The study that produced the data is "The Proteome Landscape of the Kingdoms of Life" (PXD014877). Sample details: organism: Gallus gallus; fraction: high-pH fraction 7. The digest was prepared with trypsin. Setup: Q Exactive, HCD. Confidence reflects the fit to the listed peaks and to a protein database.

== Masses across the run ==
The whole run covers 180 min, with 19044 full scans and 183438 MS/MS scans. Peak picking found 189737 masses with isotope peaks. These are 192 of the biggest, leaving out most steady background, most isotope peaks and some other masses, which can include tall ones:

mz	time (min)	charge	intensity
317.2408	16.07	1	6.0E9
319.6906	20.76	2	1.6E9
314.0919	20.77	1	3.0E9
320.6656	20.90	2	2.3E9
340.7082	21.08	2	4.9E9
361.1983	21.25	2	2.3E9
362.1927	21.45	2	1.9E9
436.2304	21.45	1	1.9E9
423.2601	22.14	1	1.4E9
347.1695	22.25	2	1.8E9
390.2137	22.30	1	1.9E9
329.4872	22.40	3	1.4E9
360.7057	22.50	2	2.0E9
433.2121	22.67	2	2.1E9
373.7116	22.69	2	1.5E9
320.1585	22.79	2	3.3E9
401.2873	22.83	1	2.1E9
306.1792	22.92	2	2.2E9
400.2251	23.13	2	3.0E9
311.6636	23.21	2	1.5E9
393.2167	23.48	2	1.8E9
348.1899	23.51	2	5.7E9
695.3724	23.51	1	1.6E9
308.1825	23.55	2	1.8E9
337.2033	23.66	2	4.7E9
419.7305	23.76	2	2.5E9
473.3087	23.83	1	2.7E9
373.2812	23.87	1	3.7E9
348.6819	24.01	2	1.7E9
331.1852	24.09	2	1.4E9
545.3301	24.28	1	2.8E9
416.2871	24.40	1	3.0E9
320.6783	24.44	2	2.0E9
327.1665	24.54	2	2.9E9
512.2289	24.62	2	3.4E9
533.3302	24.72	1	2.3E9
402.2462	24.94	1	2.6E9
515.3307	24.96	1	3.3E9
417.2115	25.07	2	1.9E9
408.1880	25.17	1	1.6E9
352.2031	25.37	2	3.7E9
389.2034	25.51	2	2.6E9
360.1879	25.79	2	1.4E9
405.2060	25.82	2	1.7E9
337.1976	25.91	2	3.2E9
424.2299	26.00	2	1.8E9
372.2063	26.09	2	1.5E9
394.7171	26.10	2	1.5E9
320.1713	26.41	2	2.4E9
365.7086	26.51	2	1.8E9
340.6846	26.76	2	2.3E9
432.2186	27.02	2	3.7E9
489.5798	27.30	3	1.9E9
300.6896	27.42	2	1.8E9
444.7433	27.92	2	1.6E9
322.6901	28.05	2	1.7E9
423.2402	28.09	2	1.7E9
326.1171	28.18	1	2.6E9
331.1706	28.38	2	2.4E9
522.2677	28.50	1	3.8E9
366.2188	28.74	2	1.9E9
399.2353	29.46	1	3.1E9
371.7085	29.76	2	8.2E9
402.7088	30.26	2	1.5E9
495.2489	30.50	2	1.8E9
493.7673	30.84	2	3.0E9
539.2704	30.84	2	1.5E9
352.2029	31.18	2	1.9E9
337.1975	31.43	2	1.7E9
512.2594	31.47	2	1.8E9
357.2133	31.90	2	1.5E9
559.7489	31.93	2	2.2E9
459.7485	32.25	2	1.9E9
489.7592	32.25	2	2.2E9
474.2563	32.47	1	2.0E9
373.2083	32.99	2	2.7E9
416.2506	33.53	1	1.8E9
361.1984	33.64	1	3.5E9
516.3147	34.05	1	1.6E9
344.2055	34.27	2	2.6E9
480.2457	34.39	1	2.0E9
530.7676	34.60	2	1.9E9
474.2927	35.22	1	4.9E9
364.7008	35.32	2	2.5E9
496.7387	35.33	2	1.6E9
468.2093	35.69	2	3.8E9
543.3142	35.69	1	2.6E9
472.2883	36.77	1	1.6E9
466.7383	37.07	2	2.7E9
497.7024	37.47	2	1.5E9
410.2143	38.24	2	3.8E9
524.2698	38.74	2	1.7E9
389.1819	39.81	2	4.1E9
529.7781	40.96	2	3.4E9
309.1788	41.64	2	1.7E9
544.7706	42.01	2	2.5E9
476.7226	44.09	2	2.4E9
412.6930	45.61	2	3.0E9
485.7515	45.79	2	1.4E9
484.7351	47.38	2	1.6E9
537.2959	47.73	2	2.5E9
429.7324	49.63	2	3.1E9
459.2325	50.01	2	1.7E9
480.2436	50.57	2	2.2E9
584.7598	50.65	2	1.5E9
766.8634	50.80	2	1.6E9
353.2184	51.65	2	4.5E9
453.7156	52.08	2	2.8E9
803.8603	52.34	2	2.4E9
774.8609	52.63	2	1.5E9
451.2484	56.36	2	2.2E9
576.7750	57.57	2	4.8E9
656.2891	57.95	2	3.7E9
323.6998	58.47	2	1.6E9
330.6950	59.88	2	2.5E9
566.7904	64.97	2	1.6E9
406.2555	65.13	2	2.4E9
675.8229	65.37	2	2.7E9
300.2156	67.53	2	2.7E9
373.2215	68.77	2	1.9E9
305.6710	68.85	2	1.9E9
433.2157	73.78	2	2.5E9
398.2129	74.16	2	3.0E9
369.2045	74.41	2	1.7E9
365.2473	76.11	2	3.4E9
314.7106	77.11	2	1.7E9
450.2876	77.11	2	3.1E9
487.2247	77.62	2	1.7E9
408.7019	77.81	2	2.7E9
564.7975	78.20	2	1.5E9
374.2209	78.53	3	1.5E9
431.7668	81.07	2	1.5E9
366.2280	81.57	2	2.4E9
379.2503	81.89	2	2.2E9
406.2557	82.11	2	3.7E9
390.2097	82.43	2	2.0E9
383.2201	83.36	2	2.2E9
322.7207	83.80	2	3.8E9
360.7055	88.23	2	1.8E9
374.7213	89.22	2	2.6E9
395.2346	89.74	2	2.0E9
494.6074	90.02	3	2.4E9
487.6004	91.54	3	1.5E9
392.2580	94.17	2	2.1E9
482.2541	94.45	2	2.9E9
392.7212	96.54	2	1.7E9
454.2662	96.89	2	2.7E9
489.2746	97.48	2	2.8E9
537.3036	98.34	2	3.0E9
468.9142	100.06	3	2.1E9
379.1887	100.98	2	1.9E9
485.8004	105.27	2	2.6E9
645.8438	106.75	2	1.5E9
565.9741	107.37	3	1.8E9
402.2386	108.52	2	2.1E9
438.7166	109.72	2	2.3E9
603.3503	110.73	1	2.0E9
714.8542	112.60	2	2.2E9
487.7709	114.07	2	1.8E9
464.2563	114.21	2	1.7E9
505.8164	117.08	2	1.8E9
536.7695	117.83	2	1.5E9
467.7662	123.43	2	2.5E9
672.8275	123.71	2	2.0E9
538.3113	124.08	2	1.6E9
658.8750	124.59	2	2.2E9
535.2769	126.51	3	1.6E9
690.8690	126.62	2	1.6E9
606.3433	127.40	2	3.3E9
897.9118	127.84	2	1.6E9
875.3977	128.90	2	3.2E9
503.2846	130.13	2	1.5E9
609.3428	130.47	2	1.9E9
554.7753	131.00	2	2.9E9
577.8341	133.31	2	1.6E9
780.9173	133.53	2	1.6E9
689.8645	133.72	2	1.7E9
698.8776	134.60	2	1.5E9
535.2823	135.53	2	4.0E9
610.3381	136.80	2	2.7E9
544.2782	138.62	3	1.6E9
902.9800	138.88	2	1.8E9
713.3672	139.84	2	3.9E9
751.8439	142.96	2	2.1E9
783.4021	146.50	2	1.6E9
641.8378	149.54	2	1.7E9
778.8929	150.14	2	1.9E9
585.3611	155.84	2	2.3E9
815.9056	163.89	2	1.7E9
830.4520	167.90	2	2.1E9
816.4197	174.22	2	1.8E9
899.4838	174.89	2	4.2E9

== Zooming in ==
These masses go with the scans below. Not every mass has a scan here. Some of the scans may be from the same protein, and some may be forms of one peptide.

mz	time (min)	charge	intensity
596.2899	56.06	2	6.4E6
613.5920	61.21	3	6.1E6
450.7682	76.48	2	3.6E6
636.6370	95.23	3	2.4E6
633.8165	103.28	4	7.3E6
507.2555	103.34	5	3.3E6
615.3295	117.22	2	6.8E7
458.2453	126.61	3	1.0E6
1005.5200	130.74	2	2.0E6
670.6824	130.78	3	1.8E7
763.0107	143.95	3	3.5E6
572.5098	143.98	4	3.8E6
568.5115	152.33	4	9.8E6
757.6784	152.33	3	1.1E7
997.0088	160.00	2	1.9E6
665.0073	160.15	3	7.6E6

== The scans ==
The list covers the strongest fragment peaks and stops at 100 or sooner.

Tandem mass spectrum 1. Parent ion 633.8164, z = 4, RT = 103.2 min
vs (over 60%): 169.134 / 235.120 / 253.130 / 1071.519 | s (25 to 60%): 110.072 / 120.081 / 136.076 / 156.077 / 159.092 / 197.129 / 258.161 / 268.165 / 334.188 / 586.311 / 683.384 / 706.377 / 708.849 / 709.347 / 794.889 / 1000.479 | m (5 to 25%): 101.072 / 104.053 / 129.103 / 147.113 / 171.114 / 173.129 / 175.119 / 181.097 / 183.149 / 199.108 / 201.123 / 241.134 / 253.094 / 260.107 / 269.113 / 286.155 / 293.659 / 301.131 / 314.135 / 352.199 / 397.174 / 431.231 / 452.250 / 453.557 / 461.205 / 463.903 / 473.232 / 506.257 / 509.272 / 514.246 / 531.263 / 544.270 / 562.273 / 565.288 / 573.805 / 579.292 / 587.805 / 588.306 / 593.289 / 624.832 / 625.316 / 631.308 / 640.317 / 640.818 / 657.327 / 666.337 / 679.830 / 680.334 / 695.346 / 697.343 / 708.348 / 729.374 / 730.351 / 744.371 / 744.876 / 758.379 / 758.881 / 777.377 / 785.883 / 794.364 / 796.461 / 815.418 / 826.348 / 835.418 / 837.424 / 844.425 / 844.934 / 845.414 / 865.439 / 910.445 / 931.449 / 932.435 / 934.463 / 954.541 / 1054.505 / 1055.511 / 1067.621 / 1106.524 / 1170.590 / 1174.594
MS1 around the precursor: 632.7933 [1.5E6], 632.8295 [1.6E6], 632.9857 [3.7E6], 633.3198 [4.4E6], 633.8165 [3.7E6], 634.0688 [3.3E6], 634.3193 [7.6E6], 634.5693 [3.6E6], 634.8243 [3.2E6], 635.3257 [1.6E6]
Assignments:
y1: 156.077
y2: 253.130
y3: 352.199
y5: 586.311
y5++: 293.659
y7: 845.414
y11++: 631.308
y12++: 679.830
y12+++: 453.557
b2: 286.155
b5: 666.337
b9++: 531.263
b10: 1174.594
b10++: 587.805
b13++: 744.371
b14++: 794.889
b15++: 844.425
y2-H2O: 235.120
y3-H2O: 334.188
y6-NH3: 697.343
b10-NH3++: 579.292
b14-H2O++: 785.883
b15-H2O++: 835.418
a2: 258.161
int. PTD: 314.135
int. PPSNL: 509.272
imm(Q): 101.072
imm(M): 104.053
imm(H): 110.072
imm(W): 159.092
y12++ isotope: 680.334
b13++ isotope: 744.876
b15++ isotope: 844.934
Peptide matches: {"WVDHKPPSNLPTDTVMQPHVPH": "99%"}

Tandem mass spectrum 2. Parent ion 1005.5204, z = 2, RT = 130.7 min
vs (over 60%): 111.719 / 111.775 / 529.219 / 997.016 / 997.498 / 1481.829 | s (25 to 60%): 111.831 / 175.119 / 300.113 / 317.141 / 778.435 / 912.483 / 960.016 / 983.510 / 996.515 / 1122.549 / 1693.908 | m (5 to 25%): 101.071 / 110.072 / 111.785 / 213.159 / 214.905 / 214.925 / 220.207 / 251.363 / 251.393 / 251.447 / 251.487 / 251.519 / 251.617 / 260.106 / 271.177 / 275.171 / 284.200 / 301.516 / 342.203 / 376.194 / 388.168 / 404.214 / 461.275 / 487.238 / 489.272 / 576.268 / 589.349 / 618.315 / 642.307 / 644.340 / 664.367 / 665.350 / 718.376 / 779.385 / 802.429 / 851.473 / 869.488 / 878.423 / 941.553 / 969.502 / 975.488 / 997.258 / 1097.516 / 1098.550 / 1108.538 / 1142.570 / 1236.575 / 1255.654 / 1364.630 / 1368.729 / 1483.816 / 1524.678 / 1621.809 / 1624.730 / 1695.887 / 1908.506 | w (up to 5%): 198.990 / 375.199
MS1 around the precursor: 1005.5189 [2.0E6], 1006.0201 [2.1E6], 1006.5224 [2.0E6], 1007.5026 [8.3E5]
Assignments:
y1: 175.119
y8: 912.483
y10: 1142.570
y11: 1255.654
y12: 1368.729
y13: 1481.829
y15: 1693.908
b2: 317.141
b4: 529.219
b5: 642.307
b9: 1098.550
b14: 1621.809
y2-NH3: 271.177
b2-NH3: 300.113
precursor-H2O++: 996.515
precursor-NH3++: 997.016
int. DLL: 342.203
Peptide matches: {"C[+57.0215]RPDLLITESTYATTIR": "99%"}

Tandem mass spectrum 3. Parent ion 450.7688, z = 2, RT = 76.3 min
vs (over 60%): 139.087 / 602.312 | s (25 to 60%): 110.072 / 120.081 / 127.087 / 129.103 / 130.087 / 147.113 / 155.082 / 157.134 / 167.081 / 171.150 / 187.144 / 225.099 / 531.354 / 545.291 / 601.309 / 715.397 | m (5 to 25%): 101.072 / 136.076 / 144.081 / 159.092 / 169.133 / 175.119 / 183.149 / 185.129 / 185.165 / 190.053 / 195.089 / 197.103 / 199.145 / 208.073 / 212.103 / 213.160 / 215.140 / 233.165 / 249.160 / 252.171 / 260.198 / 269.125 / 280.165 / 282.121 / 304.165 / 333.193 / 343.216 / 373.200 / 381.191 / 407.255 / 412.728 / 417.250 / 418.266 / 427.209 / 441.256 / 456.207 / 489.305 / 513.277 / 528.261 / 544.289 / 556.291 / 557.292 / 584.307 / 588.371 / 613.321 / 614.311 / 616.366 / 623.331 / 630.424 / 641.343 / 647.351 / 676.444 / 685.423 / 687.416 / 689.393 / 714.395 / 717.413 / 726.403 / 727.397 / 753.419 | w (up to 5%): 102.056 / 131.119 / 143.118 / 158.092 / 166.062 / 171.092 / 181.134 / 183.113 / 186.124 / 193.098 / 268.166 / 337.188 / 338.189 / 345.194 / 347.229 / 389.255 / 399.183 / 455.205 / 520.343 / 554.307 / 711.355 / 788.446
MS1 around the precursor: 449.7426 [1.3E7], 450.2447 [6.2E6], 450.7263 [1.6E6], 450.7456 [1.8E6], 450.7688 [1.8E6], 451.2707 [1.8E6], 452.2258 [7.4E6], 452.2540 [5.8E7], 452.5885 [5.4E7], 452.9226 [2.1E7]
Assignments:
y1: 147.113
y2: 260.198
y6: 676.444
y7++: 407.255
b2: 225.099
b3: 282.121
b4: 381.191
b5: 528.261
b6: 641.343
y1-H2O: 129.103
y1-NH3: 130.087
b6-H2O: 623.331
a2: 197.103
int. GVF: 304.165
int. GVFI: 417.250
imm(H): 110.072
imm(F): 120.081
Peptide matches: {"SHGVFIIK": "90%"}

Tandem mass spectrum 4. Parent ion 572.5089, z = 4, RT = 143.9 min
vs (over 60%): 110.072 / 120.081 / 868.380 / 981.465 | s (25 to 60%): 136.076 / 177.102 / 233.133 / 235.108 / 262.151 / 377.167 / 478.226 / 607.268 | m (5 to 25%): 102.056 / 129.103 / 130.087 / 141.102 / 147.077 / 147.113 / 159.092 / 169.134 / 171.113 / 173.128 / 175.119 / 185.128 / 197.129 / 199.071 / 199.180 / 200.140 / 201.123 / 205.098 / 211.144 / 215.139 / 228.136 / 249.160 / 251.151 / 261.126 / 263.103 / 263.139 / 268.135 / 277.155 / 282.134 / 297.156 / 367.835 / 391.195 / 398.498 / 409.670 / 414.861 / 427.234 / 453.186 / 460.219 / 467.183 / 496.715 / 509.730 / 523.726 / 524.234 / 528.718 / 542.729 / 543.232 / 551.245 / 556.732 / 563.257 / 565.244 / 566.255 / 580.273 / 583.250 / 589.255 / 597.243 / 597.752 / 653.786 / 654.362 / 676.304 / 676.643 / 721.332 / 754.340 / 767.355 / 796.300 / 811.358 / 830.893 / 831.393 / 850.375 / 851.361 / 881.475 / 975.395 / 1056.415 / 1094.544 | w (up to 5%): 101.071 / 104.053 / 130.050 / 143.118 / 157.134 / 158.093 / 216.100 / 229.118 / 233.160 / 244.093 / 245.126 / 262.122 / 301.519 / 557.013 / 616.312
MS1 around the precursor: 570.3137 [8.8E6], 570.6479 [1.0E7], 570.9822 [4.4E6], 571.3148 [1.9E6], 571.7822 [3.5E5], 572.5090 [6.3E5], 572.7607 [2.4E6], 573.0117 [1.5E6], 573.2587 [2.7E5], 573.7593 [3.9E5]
Assignments:
y1: 175.119
y2: 262.151
y3: 391.195
y4: 478.226
y5: 607.268
y6: 754.340
y7: 811.358
y8: 868.380
y9: 981.465
y10: 1094.544
y11++: 616.312
y15++: 830.893
y19+++: 676.304
b2: 261.126
b10: 1056.415
b10++: 528.718
b11++: 597.243
b11+++: 398.498
b12++: 653.786
b15++: 767.355
y1-NH3: 158.093
y2-NH3: 245.126
y4-H2O: 460.219
y5-H2O: 589.255
y8-H2O: 850.375
y8-NH3: 851.361
b2-CH4SO: 197.129
b6-CH4SO: 563.257
a2: 233.133
int. LG-CO: 143.118
int. LG: 171.113
int. GF-CO: 177.102
int. LD-CO: 201.123
int. GF: 205.098
int. LGG: 228.136
int. LD: 229.118
int. HL: 251.151
imm(E): 102.056
imm(M): 104.053
imm(H): 110.072
imm(F): 120.081
imm(W): 159.092
y19+++ isotope: 676.643
y15++ isotope: 831.393
Peptide matches: {"M[+15.9949]LDGGHGAWDHLLGGFESESR": "99%"}

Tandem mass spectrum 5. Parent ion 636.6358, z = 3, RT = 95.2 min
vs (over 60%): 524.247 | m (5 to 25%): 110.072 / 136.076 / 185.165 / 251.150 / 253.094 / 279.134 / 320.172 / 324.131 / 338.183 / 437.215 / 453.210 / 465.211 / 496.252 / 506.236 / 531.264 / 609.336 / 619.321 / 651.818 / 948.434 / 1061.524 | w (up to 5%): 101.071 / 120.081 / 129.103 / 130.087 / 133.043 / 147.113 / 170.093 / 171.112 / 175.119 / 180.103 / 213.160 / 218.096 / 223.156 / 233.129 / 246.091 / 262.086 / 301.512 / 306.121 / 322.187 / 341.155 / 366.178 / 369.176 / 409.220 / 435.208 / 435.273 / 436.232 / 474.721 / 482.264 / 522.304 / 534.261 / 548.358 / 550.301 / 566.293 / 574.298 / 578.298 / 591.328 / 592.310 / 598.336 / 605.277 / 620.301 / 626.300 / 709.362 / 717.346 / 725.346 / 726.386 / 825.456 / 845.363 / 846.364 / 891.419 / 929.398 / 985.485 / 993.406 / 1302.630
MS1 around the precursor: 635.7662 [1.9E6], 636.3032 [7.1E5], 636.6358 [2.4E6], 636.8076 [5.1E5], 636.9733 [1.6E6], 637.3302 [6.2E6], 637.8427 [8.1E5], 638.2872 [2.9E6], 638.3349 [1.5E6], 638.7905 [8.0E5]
Assignments:
y1: 147.113
y6: 598.336
y7: 726.386
y8: 825.456
y9: 985.485
y12: 1302.630
y12++: 651.818
y13++: 725.346
b2: 246.091
b5: 605.277
y1-H2O: 129.103
y1-NH3: 130.087
y7-NH3: 709.362
a2: 218.096
imm(Q): 101.071
imm(H): 110.072
imm(C(cam)): 133.043
imm(Y): 136.076
Peptide matches: {"NMVIM[+15.9949]PGYC[+57.0215]VQGTVGHK selected as M+1": "55%", "NM[+15.9949]VIMPGYC[+57.0215]VQGTVGHK selected as M+1": "35%"}

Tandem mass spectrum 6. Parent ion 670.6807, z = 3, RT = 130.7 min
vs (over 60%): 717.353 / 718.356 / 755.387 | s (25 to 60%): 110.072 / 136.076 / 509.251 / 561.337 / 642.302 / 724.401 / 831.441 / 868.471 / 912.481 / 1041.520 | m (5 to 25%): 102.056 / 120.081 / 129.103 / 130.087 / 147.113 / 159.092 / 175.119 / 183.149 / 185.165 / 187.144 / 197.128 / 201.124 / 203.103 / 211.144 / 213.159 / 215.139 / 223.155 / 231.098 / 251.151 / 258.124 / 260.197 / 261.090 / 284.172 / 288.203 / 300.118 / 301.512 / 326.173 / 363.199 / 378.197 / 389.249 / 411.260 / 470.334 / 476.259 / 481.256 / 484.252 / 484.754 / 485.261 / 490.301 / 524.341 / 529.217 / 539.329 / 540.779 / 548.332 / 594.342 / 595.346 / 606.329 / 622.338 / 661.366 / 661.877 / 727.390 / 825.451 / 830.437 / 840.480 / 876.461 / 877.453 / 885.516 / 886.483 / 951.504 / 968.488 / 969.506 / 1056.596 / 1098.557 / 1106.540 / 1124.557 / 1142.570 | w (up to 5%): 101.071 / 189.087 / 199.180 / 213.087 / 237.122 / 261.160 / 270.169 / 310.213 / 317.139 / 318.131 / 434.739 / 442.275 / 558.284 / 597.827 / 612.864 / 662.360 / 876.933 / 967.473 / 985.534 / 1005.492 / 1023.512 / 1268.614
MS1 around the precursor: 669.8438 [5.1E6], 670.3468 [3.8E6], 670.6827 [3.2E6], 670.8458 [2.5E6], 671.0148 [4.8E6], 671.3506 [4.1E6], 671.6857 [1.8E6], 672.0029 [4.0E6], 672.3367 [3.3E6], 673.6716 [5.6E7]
Same neutral mass as scan 2, in a different charge state and at about the same time. Recurring here: scan 2's b2, b4, b5, b9, y1, y8 and y10.
Assignments:
y1: 175.119
y2: 288.203
y3: 389.249
y4: 490.301
y5: 561.337
y6: 724.401
y7: 825.451
y8: 912.481
y9: 1041.520
y10: 1142.570
b2: 317.139
b4: 529.217
b5: 642.302
b6: 755.387
b6++: 378.197
b7: 868.471
b7++: 434.739
b8: 969.506
b8++: 485.261
b9: 1098.557
y9-H2O: 1023.512
y10-H2O: 1124.557
b8-H2O: 951.504
b8-H2O++: 476.259
b9-H2O++: 540.779
b11-H2O: 1268.614
a6: 727.390
a7: 840.480
int. TES-H2O: 300.118
int. TES: 318.131
int. PDL: 326.173
imm(E): 102.056
imm(Y): 136.076
Peptide matches: {"C[+57.0215]RPDLLITESTYATTIR": "99%"}

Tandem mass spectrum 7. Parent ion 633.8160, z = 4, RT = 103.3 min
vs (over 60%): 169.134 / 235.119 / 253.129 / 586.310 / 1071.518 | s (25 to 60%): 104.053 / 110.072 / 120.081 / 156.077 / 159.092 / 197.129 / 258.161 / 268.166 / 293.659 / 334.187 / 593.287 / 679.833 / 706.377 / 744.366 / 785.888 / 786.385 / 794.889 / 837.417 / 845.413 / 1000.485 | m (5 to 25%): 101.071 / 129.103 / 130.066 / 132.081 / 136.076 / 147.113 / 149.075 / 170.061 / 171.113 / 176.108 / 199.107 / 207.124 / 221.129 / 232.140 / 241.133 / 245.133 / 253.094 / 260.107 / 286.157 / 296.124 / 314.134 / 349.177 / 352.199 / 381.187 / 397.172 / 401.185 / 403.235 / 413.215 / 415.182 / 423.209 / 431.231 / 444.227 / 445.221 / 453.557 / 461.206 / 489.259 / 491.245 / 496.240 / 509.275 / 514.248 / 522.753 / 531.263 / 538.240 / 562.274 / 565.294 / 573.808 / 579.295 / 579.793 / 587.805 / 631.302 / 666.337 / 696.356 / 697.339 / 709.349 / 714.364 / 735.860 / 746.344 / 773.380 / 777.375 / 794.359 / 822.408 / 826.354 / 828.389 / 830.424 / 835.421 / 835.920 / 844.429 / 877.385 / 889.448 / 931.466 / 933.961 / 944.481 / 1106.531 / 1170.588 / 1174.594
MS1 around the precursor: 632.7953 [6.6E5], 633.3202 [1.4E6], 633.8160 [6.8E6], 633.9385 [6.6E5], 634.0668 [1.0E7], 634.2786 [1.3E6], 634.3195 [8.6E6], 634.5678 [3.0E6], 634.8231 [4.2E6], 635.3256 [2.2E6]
The same precursor as scan 1 and at about the same time. Recurring here: that scan's y2, y3, y5, y5++, y7, y11++, y12++ and y12+++.
Assignments:
y1: 156.077
y2: 253.129
y3: 352.199
y4: 489.259
y4++: 245.133
y5: 586.310
y5++: 293.659
y6: 714.364
y7: 845.413
y7++: 423.209
y8: 944.481
y9+++: 349.177
y11++: 631.302
y12++: 679.833
y12+++: 453.557
y13+++: 491.245
y17++: 933.961
b2: 286.157
b3: 401.185
b4: 538.240
b5: 666.337
b9++: 531.263
b10: 1174.594
b10++: 587.805
b13++: 744.366
b14++: 794.889
b15++: 844.429
y2-H2O: 235.119
y3-H2O: 334.187
y6-NH3: 697.339
y7-NH3: 828.389
b9-NH3++: 522.753
b10-NH3++: 579.295
b13-NH3++: 735.860
b14-H2O++: 785.888
b14-NH3++: 786.385
b15-H2O++: 835.421
b15-NH3++: 835.920
a2: 258.161
int. VP-CO: 169.134
int. PT-CO: 171.113
int. VP: 197.129
int. PT: 199.107
int. DH: 253.094
int. MQ: 260.107
int. PTD-H2O: 296.124
int. PTD: 314.134
int. DHK: 381.187
int. PTDT: 415.182
int. PPSNL: 509.275
int. PTDTV: 514.248
imm(Q): 101.071
imm(M): 104.053
imm(H): 110.072
imm(W): 159.092
Peptide matches: {"WVDHKPPSNLPTDTVMQPHVPH": "99%"}

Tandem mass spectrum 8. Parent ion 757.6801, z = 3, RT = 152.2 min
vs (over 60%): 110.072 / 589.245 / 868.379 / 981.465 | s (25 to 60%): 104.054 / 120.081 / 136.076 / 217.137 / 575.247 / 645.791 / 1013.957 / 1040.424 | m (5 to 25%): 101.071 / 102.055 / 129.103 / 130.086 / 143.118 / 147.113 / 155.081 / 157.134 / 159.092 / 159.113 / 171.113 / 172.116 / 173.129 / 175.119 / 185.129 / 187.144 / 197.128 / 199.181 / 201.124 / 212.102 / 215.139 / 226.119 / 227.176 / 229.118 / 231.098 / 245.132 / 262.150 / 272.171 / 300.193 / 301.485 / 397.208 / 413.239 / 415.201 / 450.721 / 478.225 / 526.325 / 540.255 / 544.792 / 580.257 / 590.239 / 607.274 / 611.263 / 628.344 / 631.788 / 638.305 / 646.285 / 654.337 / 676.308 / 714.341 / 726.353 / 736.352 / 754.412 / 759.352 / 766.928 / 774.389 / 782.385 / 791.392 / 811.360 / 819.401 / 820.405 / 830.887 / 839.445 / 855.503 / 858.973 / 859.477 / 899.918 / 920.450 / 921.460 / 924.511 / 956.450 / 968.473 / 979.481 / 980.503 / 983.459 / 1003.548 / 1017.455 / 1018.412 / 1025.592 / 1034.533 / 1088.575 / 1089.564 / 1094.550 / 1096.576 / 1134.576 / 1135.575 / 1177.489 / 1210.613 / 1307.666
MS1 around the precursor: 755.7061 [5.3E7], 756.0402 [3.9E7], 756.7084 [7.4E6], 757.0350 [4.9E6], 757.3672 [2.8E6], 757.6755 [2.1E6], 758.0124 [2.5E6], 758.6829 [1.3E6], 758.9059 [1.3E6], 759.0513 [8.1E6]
Against scan 4, this peptide measures about 15.99 Da lighter. The peaks in common include scan 4's y4, y5, y7, y8, y9, y10, y15++ and y19+++. Moved by the same mass, divided by the ion's charge: that scan's b2 to 245.132, b10 to 1040.424, b11++ to 589.245, b12++ to 645.791, b15++ to 759.352.
Assignments:
y1: 175.119
y2: 262.150
y4: 478.225
y5: 607.274
y7: 811.360
y8: 868.379
y9: 981.465
y10: 1094.550
y15++: 830.887
y18++: 956.450
y19++: 1013.957
y19+++: 676.308
b2: 245.132
b6: 611.263
b10: 1040.424
b11: 1177.489
b11++: 589.245
b12++: 645.791
b15++: 759.352
y5-NH3: 590.239
a2: 217.137
int. LG-CO: 143.118
int. LG: 171.113
int. LL-CO: 199.181
int. LD-CO: 201.124
int. LL: 227.176
int. LD: 229.118
imm(E): 102.055
imm(M): 104.054
imm(H): 110.072
imm(F): 120.081
imm(W): 159.092
Peptide matches: {"MLDGGHGAWDHLLGGFESESR": "99%"}

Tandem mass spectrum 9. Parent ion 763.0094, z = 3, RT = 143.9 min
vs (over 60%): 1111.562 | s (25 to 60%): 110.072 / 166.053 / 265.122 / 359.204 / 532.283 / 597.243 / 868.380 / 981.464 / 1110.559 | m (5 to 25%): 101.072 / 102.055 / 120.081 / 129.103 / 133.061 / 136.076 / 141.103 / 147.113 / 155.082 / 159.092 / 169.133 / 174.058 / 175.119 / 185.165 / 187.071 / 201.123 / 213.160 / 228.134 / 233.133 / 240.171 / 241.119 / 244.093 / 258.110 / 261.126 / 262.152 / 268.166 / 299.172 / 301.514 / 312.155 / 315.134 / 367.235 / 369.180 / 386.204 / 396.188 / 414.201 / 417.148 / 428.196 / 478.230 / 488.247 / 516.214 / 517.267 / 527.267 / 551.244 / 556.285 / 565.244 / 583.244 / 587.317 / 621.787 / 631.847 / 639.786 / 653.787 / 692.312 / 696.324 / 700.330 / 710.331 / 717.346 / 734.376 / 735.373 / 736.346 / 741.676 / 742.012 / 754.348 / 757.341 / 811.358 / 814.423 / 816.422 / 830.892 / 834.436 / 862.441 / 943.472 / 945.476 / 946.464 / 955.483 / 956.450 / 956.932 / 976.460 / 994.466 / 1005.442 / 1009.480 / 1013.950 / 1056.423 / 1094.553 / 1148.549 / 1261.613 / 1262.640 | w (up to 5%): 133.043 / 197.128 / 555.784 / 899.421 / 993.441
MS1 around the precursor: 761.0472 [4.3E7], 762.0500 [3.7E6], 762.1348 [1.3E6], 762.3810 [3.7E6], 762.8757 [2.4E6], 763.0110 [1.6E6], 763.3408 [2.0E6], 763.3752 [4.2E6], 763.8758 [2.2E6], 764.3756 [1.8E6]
Same neutral mass as scan 4, in a different charge state and at about the same time. The peaks in common include that scan's y2, y4, y6, y7, y8, y9, y10 and y15++.
Assignments:
y1: 175.119
y2: 262.152
y4: 478.230
y6: 754.348
y7: 811.358
y8: 868.380
y9: 981.464
y10: 1094.553
y15++: 830.892
y16++: 899.421
y18++: 956.450
y19++: 1013.950
b2: 261.126
b10: 1056.423
b11++: 597.243
b12++: 653.787
b13++: 710.331
y19-NH3++: 1005.442
b2-CH4SO: 197.128
b3-CH4SO: 312.155
b4-CH4SO: 369.180
a2: 233.133
precursor-CH4SO+++: 741.676
precursor-NH3+++: 757.341
int. LGG: 228.134
imm(E): 102.055
imm(H): 110.072
imm(F): 120.081
imm(W): 159.092
precursor-CH4SO+++ isotope: 742.012
Peptide matches: {"M[+15.9949]LDGGHGAWDHLLGGFESESR": "99%"}

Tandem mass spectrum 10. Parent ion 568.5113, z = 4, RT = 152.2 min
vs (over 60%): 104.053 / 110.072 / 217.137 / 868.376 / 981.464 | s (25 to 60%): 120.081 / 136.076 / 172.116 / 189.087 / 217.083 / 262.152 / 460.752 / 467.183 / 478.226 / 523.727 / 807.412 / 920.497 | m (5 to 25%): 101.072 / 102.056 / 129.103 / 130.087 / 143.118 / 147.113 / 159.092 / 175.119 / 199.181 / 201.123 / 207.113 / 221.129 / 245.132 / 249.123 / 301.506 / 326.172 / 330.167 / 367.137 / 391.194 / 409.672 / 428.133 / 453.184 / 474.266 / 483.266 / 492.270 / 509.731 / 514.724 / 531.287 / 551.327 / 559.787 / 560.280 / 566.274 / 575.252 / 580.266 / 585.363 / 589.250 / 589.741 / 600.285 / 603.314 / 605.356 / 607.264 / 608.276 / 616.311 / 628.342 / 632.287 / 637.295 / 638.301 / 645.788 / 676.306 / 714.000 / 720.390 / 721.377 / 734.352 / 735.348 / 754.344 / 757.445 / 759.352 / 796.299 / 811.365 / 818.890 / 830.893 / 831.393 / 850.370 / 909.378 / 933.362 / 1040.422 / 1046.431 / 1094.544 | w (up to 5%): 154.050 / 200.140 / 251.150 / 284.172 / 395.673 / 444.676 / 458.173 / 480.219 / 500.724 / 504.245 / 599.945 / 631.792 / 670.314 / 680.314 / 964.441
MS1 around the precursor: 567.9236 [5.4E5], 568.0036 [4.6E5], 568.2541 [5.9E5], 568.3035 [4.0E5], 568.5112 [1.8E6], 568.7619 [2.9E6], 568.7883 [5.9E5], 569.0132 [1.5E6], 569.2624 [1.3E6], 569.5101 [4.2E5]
Same neutral mass as scan 8, in a different charge state and at about the same time. Shared peaks include that scan's y4, y5, y7, y8, y9, y10, y15++ and y19+++.
Assignments:
y1: 175.119
y2: 262.152
y3: 391.194
y4: 478.226
y5: 607.264
y6: 754.344
y7: 811.365
y8: 868.376
y9: 981.464
y10: 1094.544
y11++: 616.311
y15++: 830.893
y16+++: 599.945
y19+++: 676.306
y20+++: 714.000
b2: 245.132
b10: 1040.422
b11++: 589.250
b12++: 645.788
b15++: 759.352
y8-H2O: 850.370
y9-NH3: 964.441
a2: 217.137
int. ES-CO: 189.087
int. ES: 217.083
int. HL: 251.150
int. DGGH: 367.137
imm(E): 102.056
imm(M): 104.053
imm(H): 110.072
imm(F): 120.081
imm(W): 159.092
y16+++ isotope: 600.285
y15++ isotope: 831.393
Peptide matches: {"MLDGGHGAWDHLLGGFESESR": "99%"}

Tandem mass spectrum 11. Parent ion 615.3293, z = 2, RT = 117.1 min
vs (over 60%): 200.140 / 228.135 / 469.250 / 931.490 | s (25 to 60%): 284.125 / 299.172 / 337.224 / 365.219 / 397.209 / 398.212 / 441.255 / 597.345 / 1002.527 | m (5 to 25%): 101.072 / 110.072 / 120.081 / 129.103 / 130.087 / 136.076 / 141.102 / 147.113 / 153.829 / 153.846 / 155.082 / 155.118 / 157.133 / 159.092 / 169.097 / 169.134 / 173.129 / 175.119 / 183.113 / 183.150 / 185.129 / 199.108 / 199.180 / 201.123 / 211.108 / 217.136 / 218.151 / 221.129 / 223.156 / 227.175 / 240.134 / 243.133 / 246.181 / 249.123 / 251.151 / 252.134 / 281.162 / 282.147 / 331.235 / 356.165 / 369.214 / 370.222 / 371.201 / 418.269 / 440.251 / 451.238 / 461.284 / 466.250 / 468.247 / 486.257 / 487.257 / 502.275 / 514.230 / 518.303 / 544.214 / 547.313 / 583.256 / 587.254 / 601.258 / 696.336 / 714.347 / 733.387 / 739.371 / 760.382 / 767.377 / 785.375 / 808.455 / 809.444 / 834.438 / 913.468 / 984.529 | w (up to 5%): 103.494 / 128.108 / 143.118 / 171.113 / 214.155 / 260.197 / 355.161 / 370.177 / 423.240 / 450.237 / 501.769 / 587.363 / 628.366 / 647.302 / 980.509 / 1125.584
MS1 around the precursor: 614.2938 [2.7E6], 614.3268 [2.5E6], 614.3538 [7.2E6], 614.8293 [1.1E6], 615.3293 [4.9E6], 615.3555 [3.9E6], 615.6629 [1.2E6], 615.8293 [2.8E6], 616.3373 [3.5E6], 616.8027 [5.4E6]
Assignments:
y1: 147.113
y2: 218.151
y3: 331.235
y4: 418.269
y5: 547.313
y6: 733.387
y7: 834.438
y8: 931.490
y8++: 466.250
y9: 1002.527
y9++: 501.769
b2: 228.135
b3: 299.172
y1-H2O: 129.103
y1-NH3: 130.087
y2-NH3: 201.123
b2-NH3: 211.108
b3-H2O: 281.162
b3-NH3: 282.147
a2: 200.140
int. PTWE: 514.230
int. PTWESL: 714.347
imm(W): 159.092
Peptide matches: {"NLAPTWESLAK": "99%"}

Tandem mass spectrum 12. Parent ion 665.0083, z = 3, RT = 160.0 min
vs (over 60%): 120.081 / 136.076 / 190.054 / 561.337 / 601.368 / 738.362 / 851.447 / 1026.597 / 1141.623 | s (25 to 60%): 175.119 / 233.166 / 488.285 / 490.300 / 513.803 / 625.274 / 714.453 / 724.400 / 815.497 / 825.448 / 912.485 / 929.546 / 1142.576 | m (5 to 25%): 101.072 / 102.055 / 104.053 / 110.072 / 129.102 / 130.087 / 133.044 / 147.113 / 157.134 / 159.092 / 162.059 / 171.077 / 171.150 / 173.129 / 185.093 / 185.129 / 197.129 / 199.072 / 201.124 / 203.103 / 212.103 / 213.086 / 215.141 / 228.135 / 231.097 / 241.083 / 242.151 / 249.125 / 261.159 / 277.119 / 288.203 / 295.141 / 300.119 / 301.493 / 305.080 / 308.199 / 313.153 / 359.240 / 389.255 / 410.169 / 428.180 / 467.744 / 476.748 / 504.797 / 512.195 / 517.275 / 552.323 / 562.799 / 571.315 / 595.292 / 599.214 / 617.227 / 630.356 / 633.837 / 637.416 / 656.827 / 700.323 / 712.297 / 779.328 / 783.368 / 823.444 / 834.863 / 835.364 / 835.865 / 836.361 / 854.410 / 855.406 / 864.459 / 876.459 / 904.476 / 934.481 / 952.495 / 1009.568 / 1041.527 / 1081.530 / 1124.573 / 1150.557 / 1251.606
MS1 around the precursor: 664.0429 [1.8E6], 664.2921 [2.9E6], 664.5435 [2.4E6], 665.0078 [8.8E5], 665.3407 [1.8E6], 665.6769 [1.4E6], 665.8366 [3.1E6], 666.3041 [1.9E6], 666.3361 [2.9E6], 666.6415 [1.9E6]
Against scan 6, the neutral mass is about 17.02 Da lighter. Shared peaks include that scan's y3, y4, y5, y6, y7, y8, y9 and y10. Moved by the same mass: that scan's b4 to 512.195, b5 to 625.274, b6 to 738.362, b7 to 851.447, b8 to 952.495.
Assignments:
y1: 175.119
y2: 288.203
y3: 389.255
y4: 490.300
y5: 561.337
y6: 724.400
y7: 825.448
y8: 912.485
y9: 1041.527
y10: 1142.576
b4: 512.195
b5: 625.274
b6: 738.362
b7: 851.447
b8: 952.495
b8++: 476.748
b9: 1081.530
y10-H2O: 1124.573
b8-H2O: 934.481
b8-H2O++: 467.744
b10-H2O: 1150.557
b11-H2O: 1251.606
imm(E): 102.055
imm(Y): 136.076
Peptide matches: {"C[+39.9949]RPDLLITESTYATTIR": "70%", "something else": "30%"}

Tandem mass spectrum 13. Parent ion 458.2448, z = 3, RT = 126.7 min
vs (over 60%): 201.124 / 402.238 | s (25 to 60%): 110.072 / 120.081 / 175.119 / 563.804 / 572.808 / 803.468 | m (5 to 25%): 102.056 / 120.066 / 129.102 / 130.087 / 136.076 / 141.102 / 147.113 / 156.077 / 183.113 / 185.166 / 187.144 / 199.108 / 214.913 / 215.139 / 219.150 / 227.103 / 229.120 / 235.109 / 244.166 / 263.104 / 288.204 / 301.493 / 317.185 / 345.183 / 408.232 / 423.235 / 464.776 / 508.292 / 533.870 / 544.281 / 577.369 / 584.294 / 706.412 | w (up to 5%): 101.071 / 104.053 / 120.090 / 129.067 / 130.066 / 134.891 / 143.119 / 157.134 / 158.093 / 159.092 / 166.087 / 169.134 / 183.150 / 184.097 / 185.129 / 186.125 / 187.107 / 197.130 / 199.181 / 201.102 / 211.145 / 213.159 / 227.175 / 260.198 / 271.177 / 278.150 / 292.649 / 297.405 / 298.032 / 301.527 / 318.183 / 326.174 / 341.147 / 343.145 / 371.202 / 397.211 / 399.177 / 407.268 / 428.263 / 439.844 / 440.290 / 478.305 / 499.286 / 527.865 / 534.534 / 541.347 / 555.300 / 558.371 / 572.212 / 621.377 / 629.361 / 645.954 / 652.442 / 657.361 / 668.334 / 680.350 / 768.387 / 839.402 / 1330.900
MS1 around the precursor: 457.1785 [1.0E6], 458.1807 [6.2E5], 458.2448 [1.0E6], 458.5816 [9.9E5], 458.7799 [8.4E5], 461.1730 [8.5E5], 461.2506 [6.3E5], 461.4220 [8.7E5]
Assignments:
y1: 175.119
y2: 288.204
y5: 621.377
y6++: 408.232
y7++: 464.776
y8++: 508.292
y9++: 572.808
y10++: 629.361
b2: 229.120
b7: 839.402
y1-NH3: 158.093
y2-NH3: 271.177
y8-H2O++: 499.286
y9-H2O++: 563.804
a2: 201.124
imm(E): 102.056
imm(H): 110.072
imm(F): 120.081
Peptide matches: {"DLESLH[+57.0215]SFVLR": "90%"}

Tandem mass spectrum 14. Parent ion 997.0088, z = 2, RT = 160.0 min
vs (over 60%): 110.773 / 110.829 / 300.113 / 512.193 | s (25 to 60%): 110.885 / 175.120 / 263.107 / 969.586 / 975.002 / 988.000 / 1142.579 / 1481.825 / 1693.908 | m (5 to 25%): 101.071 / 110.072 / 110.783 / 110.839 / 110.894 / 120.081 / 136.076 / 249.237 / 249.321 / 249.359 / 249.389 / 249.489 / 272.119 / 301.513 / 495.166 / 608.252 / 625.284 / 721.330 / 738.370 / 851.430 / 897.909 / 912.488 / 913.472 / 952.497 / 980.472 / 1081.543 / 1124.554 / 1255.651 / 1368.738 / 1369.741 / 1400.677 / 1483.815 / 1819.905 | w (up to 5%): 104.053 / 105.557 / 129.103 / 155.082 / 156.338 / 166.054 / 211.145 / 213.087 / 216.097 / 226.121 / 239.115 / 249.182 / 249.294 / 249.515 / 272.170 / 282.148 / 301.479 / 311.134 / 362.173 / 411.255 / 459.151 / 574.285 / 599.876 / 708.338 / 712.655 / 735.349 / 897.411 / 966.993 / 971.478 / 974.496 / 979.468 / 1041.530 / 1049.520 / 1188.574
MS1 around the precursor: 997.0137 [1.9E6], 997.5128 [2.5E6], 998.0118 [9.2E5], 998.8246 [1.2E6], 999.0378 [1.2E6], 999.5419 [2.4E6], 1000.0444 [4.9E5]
Compared with scan 6, this peptide measures about 17.02 Da lighter. Recurring here: that scan's y1, y8, y9 and y10. Moved by the same mass: scan 6's b2 to 300.113, b4 to 512.193, b5 to 625.284, b6 to 738.370, b8 to 952.497.
Assignments:
y1: 175.120
y8: 912.488
y9: 1041.530
y10: 1142.579
y11: 1255.651
y12: 1368.738
y13: 1481.825
y15: 1693.908
b2: 300.113
b4: 512.193
b5: 625.284
b6: 738.370
b8: 952.497
b9: 1081.543
y10-H2O: 1124.554
b4-NH3: 495.166
b5-NH3: 608.252
b6-NH3: 721.330
b12-NH3++: 708.338
a2: 272.119
precursor-H2O++: 988.000
int. PD: 213.087
imm(Y): 136.076
Peptide matches: {"C[+39.9949]RPDLLITESTYATTIR": "75%", "something else": "25%"}

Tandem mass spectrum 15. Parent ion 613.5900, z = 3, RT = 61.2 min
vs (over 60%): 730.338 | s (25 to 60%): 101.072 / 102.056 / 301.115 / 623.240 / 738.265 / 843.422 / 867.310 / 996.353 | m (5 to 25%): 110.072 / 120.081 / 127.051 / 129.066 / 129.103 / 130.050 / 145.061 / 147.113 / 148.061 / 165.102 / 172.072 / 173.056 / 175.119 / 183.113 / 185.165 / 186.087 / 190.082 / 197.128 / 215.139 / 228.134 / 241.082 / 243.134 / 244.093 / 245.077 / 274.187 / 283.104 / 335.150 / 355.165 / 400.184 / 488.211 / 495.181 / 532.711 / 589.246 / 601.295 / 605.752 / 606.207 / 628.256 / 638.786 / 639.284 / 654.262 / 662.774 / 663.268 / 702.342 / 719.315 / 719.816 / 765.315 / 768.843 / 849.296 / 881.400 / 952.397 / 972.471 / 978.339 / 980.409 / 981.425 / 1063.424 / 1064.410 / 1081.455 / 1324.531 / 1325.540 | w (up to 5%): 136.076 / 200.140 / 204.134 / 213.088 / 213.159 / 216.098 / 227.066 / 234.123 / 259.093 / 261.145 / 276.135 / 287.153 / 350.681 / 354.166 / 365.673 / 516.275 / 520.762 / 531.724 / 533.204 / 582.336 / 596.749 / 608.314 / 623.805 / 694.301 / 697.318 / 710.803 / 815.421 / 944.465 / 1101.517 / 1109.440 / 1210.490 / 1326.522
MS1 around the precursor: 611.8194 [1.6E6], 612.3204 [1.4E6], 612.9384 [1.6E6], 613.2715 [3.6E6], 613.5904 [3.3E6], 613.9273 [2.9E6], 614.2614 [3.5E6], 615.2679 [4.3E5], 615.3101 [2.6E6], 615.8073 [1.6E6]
Assignments:
y1: 175.119
y2: 335.150
y3: 495.181
y4: 623.240
y5: 738.265
y6: 867.310
y7: 996.353
y8: 1109.440
b4: 488.211
b5: 601.295
b6: 730.338
b6++: 365.673
b7: 843.422
b8: 972.471
b9: 1101.517
y6-H2O: 849.296
y7-H2O: 978.339
a6: 702.342
a8: 944.465
imm(Q): 101.072
imm(E): 102.056
Peptide matches: {"SRDELEIEEDQC[+57.0215]C[+57.0215]R": "99%"}
Likely interfering peptide: DGQVINETSQHHDDLE/3 at m/z 612.94, with y1 148.061, b2 173.056, y2 261.145, b3 301.115, b4 400.184, y5 628.256, y6 765.315, y8 980.409, y9 1081.455

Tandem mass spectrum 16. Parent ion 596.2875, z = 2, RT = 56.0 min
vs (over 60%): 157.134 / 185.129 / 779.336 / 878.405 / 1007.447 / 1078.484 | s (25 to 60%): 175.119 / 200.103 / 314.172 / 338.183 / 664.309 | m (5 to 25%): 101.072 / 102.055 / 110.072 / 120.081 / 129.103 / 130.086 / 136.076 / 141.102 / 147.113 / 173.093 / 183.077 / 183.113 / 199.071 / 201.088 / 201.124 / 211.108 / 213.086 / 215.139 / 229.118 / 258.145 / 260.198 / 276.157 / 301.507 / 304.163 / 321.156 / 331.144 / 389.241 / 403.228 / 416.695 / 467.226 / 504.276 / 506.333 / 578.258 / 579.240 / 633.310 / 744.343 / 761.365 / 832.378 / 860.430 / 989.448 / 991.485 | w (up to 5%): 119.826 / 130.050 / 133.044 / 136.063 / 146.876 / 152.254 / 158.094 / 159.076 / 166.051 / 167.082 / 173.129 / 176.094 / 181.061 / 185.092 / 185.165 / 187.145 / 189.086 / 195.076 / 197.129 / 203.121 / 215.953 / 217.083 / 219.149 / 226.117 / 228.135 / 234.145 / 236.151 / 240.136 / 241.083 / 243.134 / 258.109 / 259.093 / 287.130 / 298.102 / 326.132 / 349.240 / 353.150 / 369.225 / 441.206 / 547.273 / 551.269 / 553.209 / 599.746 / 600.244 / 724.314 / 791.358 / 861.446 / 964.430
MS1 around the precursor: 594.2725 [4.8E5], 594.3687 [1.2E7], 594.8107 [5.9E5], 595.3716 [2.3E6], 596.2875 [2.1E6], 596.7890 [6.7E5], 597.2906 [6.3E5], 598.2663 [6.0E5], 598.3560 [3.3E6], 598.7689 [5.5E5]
Assignments:
y1: 175.119
y2: 304.163
y3: 403.228
y4: 504.276
y5: 664.309
y6: 779.336
y7: 878.405
y8: 1007.447
y9: 1078.484
b2: 185.129
b3: 314.172
y1-NH3: 158.094
a2: 157.134
int. AE-CO: 173.093
int. TV-CO: 173.129
int. AE-H2O: 183.077
int. TV-H2O: 183.113
int. AE: 201.088
int. TV: 201.124
int. EV-H2O: 211.108
int. EV: 229.118
imm(E): 102.055
imm(C(cam)): 133.044
Peptide matches: {"IAEVDC[+57.0215]TVER": "99%"}

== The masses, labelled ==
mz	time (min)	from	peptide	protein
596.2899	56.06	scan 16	IAEVDC[+57.0215]TVER	TXNDC5
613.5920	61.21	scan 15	SRDELEIEEDQC[+57.0215]C[+57.0215]R	KIF23
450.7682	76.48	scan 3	SHGVFIIK	KIF23
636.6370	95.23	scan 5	NMVIM[+15.9949]PGYC[+57.0215]VQGTVGHK selected as M+1 (site uncertain)	INTS11 (or a close relative)
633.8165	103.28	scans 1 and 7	WVDHKPPSNLPTDTVMQPHVPH	KIF23
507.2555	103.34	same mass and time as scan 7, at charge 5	WVDHKPPSNLPTDTVMQPHVPH	KIF23
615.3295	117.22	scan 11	NLAPTWESLAK	TXNDC5
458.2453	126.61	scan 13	DLESLH[+57.0215]SFVLR	TXNDC5
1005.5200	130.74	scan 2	C[+57.0215]RPDLLITESTYATTIR	INTS11
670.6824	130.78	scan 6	C[+57.0215]RPDLLITESTYATTIR	INTS11
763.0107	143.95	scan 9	M[+15.9949]LDGGHGAWDHLLGGFESESR	CLU
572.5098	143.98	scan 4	M[+15.9949]LDGGHGAWDHLLGGFESESR	CLU
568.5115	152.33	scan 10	MLDGGHGAWDHLLGGFESESR	CLU
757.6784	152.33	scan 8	MLDGGHGAWDHLLGGFESESR	CLU
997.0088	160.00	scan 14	C[+39.9949]RPDLLITESTYATTIR (uncertain)	INTS11, if the peptide is right
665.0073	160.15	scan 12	C[+39.9949]RPDLLITESTYATTIR (uncertain)	INTS11, if the peptide is right

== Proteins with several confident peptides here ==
- Scans 1, 3, 7 and 15: 3 peptides of Kinesin-like protein (KIF23, A0A1D5PDE8). These scans cover residues 315-322, 799-812 and 831-852 of its 972 residues.
- Scans 2, 5 and 6: 2 peptides of Integrator complex subunit 11 (INTS11, Q5ZIH0). These scans cover residues 195-211 and 346-362 of its 600 residues. 1 of the peptides could also come from a close relative. Scans 12 and 14 may belong here too.
- Scans 11, 13 and 16: 3 peptides of Thioredoxin domain-containing protein 5 (TXNDC5, A0A8V0Y726). These scans cover residues 337-347, 358-367 and 398-408 of its 414 residues.